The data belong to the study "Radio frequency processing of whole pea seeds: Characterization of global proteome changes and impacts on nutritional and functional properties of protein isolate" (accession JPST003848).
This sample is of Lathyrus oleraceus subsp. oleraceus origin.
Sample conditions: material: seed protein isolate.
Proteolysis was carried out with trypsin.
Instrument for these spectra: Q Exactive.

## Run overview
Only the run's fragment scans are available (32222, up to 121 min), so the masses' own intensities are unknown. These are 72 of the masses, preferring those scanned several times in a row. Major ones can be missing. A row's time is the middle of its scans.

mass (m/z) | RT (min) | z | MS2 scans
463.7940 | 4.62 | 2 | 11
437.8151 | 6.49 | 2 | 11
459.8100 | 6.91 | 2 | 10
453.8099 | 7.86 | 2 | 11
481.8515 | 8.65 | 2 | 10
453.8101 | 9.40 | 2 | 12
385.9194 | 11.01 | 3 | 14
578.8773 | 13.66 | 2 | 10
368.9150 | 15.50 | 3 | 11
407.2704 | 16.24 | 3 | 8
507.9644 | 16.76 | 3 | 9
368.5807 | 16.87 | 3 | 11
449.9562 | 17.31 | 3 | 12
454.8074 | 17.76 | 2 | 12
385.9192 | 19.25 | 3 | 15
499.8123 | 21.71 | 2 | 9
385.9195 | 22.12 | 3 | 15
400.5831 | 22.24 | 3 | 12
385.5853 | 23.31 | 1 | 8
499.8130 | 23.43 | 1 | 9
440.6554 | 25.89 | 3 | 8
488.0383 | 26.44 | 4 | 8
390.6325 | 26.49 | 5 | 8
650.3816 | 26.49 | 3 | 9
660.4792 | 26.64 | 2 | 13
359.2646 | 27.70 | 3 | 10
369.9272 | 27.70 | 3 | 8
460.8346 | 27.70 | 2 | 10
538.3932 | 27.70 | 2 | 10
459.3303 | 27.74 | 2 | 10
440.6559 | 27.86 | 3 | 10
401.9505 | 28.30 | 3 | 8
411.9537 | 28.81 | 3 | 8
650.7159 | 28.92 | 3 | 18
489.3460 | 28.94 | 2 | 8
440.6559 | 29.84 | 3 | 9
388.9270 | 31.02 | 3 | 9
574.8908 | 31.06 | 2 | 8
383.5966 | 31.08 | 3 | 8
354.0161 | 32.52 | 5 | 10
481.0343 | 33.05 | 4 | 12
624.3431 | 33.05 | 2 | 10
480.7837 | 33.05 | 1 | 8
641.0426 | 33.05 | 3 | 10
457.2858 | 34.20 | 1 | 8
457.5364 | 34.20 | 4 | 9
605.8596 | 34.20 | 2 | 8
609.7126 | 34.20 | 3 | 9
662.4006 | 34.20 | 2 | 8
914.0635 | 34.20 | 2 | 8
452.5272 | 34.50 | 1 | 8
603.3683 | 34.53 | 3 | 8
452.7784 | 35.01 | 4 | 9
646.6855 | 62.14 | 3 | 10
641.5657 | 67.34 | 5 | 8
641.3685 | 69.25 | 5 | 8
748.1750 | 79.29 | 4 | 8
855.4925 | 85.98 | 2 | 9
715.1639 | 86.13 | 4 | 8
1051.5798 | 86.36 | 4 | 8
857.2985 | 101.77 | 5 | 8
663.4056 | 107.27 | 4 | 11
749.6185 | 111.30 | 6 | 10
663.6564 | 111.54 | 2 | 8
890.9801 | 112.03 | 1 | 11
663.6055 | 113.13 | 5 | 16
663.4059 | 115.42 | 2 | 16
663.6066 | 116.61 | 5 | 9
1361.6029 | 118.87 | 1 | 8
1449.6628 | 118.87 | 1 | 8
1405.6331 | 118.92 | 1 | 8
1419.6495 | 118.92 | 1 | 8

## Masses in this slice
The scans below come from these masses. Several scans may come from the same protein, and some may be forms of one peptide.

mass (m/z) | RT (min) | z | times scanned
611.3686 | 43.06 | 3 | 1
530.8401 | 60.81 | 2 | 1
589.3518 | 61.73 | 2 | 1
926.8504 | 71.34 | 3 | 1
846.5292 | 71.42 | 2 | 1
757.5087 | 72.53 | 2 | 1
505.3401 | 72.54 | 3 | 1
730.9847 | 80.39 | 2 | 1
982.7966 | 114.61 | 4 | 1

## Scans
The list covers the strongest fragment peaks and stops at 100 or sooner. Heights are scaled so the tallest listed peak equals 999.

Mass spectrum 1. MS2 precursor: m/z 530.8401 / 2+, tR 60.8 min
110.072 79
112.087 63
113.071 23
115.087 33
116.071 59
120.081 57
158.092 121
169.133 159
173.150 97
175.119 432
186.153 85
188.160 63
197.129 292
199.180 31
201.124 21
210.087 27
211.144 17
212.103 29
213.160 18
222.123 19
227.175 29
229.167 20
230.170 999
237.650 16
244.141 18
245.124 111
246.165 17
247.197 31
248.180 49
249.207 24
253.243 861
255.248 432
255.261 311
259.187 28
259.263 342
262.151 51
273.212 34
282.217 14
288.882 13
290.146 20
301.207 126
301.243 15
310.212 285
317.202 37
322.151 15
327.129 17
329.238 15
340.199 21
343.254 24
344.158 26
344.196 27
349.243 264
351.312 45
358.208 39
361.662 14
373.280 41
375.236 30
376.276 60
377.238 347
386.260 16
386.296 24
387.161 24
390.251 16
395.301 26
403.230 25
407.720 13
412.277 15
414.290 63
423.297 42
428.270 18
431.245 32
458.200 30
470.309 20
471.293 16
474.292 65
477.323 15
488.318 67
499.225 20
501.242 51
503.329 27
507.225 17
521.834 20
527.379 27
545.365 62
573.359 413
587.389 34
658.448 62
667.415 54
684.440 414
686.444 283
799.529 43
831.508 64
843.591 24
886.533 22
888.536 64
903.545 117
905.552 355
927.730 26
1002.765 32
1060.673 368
Top hit: (+229.16)-FPVLLSR
Confidence: 99%
Explained peaks: 112.087 (R-17 immonium); 120.081 (F immonium); 158.092 (y1-17); 175.119 (y1); 230.170 (intact tag); 244.141 (y2-18); 245.124 (y2-17); 262.151 (y2); 310.212 (int(PVL)); 349.243 (a1); 358.208 (y3-17); 375.236 (y3); 377.238 (b1); 423.297 (int(PVLL)); 470.309 (y4-18); 471.293 (y4-17); 474.292 (b2); 488.318 (y4); 521.834 (parent-18^2+); 545.365 (a3); 573.359 (b3); 587.389 (y5); 658.448 (a4); 667.415 (y6-17); 684.440 (y6); 686.444 (b4); 799.529 (b5); 1060.673 (parent)

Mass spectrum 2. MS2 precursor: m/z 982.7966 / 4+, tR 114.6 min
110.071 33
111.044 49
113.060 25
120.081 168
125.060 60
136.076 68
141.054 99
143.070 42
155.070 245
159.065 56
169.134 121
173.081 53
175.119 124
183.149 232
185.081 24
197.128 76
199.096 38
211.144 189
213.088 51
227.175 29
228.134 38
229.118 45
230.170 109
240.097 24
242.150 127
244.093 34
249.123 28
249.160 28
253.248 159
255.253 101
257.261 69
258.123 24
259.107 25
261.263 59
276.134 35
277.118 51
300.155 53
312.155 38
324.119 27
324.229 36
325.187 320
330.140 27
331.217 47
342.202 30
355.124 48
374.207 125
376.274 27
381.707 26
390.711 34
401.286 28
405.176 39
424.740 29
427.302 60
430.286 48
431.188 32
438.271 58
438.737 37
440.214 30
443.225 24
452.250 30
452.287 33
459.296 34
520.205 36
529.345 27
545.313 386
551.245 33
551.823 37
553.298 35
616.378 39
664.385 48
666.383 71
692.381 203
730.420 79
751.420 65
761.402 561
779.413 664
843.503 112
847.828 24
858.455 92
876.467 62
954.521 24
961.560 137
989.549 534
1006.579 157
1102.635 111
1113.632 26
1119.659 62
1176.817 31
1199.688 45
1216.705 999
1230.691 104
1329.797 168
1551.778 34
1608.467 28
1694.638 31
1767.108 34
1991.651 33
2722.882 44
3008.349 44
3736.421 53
Top hit: (+229.16)-TVDFSPILQFEQDPVQILDALLPLYLNSQILR
Confidence: 99%
Explained peaks: 120.081 (F immonium); 136.076 (Y immonium); 169.134 (int(PV-28)); 175.119 (y1); 183.149 (int(PI-28)); 197.128 (int(PV)); 211.144 (int(PI)); 213.088 (int(DP)); 227.175 (int(IL)); 228.134 (int(VQ)); 229.118 (int(LD)); 230.170 (intact tag); 242.150 (int(LQ)); 244.093 (int(QD)); 249.123 (int(FE-28)); 259.107 (int(FE-18)); 276.134 (int(QF)); 277.118 (int(FE)); 300.155 (int(LDA)); 312.155 (int(DPV)); 324.229 (int(PIL)); 325.187 (int(PVQ)); 330.140 (int(NSQ)); 331.217 (b1); 342.202 (int(ILD)); 374.207 (int(PLY)); 401.286 (y3); 405.176 (int(QFE)); 430.286 (b2); 438.271 (int(PVQI)); 440.214 (int(QDPV)); 443.225 (int(LNSQ)); 452.287 (int(PILQ)); 520.205 (int(FEQD)); 529.345 (y4); 545.313 (b3); 616.378 (y5); 664.385 (a4); 666.383 (int(PVQILD)); 692.381 (b4); 730.420 (y6); 751.420 (a5); 761.402 (b5-18); 779.413 (b5); 843.503 (y7); 858.455 (b6-18); 876.467 (b6); 961.560 (a7); 989.549 (b7); 1102.635 (b8); 1119.659 (y9); 1199.688 (y10-17); 1216.705 (y10); 1230.691 (b9); 1329.797 (y11)

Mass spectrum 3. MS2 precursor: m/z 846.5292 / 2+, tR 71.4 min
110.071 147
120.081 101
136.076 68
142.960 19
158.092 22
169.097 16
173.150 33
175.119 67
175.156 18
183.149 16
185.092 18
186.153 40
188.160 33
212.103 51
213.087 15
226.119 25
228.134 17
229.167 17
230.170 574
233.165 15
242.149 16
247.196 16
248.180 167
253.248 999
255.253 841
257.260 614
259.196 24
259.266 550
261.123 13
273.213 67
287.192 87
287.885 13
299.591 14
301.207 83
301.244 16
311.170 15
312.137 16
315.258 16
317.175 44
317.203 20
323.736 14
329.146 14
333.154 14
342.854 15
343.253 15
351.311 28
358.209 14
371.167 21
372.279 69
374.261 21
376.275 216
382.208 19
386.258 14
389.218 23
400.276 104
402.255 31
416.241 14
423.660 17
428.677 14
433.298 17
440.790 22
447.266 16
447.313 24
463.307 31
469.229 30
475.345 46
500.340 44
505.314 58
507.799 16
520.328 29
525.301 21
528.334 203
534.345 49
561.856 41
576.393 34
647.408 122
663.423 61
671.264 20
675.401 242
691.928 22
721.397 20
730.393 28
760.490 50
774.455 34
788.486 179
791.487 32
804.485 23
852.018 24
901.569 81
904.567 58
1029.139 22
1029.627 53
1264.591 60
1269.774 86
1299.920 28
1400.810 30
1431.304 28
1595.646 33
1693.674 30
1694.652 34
Top hit: (+229.16)-GLQFIIQSTVK(+229.16)
Confidence: 99%
Explained peaks: 120.081 (F immonium); 230.170 (intact tag); 259.196 (a1); 287.192 (b1); 372.279 (a2); 376.275 (y1); 389.218 (int(LQF)); 400.276 (b2); 475.345 (y2); 500.340 (a3); 528.334 (b3); 576.393 (y3); 647.408 (a4); 663.423 (y4); 675.401 (b4); 760.490 (a5); 774.455 (y5-17); 788.486 (b5); 791.487 (y5); 901.569 (b6); 904.567 (y6); 1029.627 (b7)

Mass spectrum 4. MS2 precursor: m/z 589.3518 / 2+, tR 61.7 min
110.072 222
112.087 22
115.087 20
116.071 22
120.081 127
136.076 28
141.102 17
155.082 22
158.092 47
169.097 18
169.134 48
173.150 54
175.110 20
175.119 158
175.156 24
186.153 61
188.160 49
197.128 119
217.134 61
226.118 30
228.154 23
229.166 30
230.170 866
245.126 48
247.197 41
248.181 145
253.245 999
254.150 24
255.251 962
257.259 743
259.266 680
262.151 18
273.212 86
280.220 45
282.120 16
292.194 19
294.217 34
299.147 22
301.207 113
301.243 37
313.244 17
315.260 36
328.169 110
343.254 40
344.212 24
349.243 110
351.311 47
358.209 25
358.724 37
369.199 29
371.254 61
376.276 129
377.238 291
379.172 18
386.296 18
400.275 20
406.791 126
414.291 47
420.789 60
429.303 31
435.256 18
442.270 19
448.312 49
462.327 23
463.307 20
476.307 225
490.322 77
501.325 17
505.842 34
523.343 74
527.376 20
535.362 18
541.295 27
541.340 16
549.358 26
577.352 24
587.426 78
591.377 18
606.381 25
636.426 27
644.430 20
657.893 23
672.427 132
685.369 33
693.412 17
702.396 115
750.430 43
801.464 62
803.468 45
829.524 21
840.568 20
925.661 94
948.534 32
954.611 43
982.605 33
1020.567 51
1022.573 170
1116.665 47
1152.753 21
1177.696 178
Top hit: (+229.16)-FVPVMLSR
Confidence: 99%
Explained peaks: 112.087 (R-17 immonium); 120.081 (F immonium); 158.092 (y1-17); 175.119 (y1); 230.170 (intact tag); 245.126 (y2-17); 262.151 (y2); 349.243 (a1); 358.209 (y3-17); 377.238 (b1); 448.312 (a2); 476.307 (b2); 644.430 (a4); 672.427 (b4); 685.369 (y6-17); 702.396 (y6); 801.464 (y7); 803.468 (b5); 1177.696 (parent)

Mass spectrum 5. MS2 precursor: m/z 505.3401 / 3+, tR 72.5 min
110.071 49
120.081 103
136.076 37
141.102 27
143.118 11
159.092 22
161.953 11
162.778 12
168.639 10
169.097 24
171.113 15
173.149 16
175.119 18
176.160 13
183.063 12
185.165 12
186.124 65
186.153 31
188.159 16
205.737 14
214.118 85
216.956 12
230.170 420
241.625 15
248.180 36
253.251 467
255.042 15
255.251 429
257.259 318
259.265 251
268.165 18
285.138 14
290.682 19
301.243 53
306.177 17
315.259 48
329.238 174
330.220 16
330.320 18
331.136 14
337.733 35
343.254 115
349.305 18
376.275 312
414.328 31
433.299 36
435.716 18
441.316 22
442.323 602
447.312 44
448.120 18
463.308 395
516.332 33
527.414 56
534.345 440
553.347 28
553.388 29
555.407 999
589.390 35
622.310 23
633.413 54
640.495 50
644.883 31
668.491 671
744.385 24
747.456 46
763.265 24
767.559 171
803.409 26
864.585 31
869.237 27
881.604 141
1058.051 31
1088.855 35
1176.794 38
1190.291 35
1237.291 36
Top hit: (+229.16)-VLLIVNVASK(+229.16)
Confidence: 90%
Also possible: (+229.16)-VLLVINVASK(+229.16) (5%)
Different peptides fit this precursor.
Explained peaks (best match): 143.118 (int(VA-28)); 171.113 (int(VA)); 186.124 (int(VN-28)); 214.118 (int(VN)); 230.170 (intact tag); 301.243 (a1); 329.238 (b1); 376.275 (y1); 414.328 (a2); 442.323 (b2); 463.308 (y2); 516.332 (y3-18); 527.414 (a3); 534.345 (y3); 555.407 (b3); 633.413 (y4); 640.495 (a4); 668.491 (b4); 747.456 (y5); 767.559 (b5); 881.604 (b6)

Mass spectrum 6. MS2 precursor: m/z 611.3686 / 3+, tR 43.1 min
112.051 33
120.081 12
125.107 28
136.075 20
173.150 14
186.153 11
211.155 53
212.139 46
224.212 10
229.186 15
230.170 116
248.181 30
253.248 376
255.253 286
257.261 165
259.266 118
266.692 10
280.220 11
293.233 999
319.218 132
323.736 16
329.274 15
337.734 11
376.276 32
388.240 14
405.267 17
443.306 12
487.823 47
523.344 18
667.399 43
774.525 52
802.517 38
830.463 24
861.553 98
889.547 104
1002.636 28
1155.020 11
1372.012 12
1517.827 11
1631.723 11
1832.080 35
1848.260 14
Top hit: (+229.16)-K(+229.16)SQSLYGSFK(+229.16)
Confidence: 90%
Explained peaks: 120.081 (F immonium); 136.075 (Y immonium); 230.170 (intact tag); 337.734 (b2^2+); 376.276 (y1); 523.344 (y2); 667.399 (y4); 774.525 (a3); 802.517 (b3); 830.463 (y5); 861.553 (a4); 889.547 (b4); 1002.636 (b5); 1832.080 (parent)

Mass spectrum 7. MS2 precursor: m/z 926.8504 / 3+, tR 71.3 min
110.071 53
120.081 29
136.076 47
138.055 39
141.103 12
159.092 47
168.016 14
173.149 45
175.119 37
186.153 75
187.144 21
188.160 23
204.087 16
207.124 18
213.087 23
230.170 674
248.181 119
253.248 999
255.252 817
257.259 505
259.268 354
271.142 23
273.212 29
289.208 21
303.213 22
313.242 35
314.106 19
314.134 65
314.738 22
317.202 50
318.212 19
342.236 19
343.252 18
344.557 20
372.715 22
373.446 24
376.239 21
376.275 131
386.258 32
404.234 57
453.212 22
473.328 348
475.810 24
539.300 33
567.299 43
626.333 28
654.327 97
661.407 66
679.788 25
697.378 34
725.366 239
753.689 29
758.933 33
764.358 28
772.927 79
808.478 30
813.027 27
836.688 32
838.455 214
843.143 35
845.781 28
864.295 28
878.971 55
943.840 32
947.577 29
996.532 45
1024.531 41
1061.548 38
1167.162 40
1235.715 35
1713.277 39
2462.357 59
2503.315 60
Top hit: (+229.16)-SSYSALWYK(+229.16)PDTLFSTPK(+229.16)
Confidence: 99%
Explained peaks: 120.081 (F immonium); 136.076 (Y immonium); 159.092 (W immonium); 230.170 (intact tag); 289.208 (a1); 314.134 (int(PDT)); 317.202 (b1); 376.239 (a2); 376.275 (y1); 404.234 (b2); 473.328 (y2); 539.300 (a3); 567.299 (b3); 626.333 (a4); 654.327 (b4); 661.407 (y4); 725.366 (b5); 772.927 (b9^2+); 808.478 (y5); 838.455 (b6); 878.971 (b11^2+); 996.532 (a7); 1024.531 (b7); 2462.357 (y17)

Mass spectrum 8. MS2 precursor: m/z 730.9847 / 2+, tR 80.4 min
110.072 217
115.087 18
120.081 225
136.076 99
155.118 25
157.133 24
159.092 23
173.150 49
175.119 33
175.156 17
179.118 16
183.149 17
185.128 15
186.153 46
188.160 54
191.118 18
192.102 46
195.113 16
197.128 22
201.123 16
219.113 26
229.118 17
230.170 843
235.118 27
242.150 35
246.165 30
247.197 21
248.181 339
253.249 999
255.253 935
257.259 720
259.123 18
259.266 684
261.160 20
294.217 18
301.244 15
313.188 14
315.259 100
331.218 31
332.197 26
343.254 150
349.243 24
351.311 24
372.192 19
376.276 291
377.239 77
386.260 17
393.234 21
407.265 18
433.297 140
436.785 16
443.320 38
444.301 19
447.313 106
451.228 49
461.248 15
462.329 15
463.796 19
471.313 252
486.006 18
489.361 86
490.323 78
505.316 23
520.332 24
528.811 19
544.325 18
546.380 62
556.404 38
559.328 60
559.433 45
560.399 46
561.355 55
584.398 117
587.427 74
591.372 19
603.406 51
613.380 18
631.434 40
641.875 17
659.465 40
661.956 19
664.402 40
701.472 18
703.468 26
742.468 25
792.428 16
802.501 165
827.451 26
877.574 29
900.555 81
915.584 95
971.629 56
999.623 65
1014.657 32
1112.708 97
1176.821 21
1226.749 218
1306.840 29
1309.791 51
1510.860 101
Top hit: (+229.16)-LQLFALVAK(+229.16)
Confidence: 99%
Explained peaks: 120.081 (F immonium); 230.170 (intact tag); 315.259 (a1); 343.254 (b1); 376.276 (y1); 443.320 (a2); 447.313 (y2); 471.313 (b2); 546.380 (y3); 556.404 (a3); 584.398 (b3); 659.465 (y4); 802.501 (b5); 877.574 (y6); 915.584 (b6); 1014.657 (b7)

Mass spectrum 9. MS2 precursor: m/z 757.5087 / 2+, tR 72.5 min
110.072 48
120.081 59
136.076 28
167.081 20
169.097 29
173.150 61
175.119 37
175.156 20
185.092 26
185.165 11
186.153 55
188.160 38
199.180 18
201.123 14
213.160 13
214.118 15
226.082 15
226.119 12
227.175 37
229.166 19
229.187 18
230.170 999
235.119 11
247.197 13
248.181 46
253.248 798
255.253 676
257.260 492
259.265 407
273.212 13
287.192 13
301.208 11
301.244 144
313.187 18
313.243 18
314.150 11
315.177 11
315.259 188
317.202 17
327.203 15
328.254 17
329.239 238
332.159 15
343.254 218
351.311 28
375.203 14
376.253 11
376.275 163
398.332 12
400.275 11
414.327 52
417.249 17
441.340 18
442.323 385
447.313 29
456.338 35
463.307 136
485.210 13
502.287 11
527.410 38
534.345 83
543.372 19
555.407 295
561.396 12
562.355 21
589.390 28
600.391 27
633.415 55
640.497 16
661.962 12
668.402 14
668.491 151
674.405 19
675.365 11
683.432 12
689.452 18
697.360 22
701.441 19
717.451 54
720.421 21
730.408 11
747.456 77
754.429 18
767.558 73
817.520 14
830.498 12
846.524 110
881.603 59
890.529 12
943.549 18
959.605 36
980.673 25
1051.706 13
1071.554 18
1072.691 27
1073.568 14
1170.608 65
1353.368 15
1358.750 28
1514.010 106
Same neutral mass as scan 5, in a different charge state and at about the same time. Recurring here: that scan's b4, b5, b6, y1, y2, y3, y4 and y5.
Top hit: (+229.16)-VLLIVNVASK(+229.16)
Confidence: 99%
Explained peaks: 230.170 (intact tag); 301.244 (a1); 313.187 (int(VNV)); 327.203 (int(IVN)); 329.239 (b1); 376.275 (y1); 414.327 (a2); 442.323 (b2); 463.307 (y2); 527.410 (a3); 534.345 (y3); 555.407 (b3); 633.415 (y4); 640.497 (a4); 668.491 (b4); 747.456 (y5); 767.558 (b5); 846.524 (y6); 881.603 (b6); 959.605 (y7); 980.673 (b7); 1051.706 (b8); 1072.691 (y8); 1514.010 (parent)

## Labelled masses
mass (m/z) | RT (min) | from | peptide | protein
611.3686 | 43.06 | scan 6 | (+229.16)-K(+229.16)SQSLYGSFK(+229.16) | Insulin-degrading enzyme-like 1 (A0A9D4XV03)
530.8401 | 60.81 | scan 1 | (+229.16)-FPVLLSR | Insulin-degrading enzyme-like 1 (A0A9D4XV03)
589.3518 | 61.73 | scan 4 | (+229.16)-FVPVMLSR | Insulin-degrading enzyme-like 1 (A0A9D4XV03)
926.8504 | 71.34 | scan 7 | (+229.16)-SSYSALWYK(+229.16)PDTLFSTPK(+229.16) | Insulin-degrading enzyme-like 1 (A0A9D4XV03)
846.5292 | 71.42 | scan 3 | (+229.16)-GLQFIIQSTVK(+229.16) | Insulin-degrading enzyme-like 1 (A0A9D4XV03)
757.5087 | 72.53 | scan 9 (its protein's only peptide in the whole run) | (+229.16)-VLLIVNVASK(+229.16) | Glutathione peroxidase (A0A9D4VI11) (rests on one peptide)
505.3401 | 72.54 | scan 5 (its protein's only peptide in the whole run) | (+229.16)-VLLIVNVASK(+229.16) | Glutathione peroxidase (A0A9D4VI11) (rests on one peptide)
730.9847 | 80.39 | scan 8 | (+229.16)-LQLFALVAK(+229.16) | Insulin-degrading enzyme-like 1 (A0A9D4XV03)
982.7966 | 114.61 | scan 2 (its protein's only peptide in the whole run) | (+229.16)-TVDFSPILQFEQDPVQILDALLPLYLNSQILR | ATPC (rests on one peptide)

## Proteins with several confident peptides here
- Scans 1, 3, 4, 6, 7 and 8: 6 peptides of Insulin-degrading enzyme-like 1 (KIW84_032490, A0A9D4XV03). These scans cover residues 502-526, 670-677, 767-775, 804-814 and 947-956 of its 964 residues.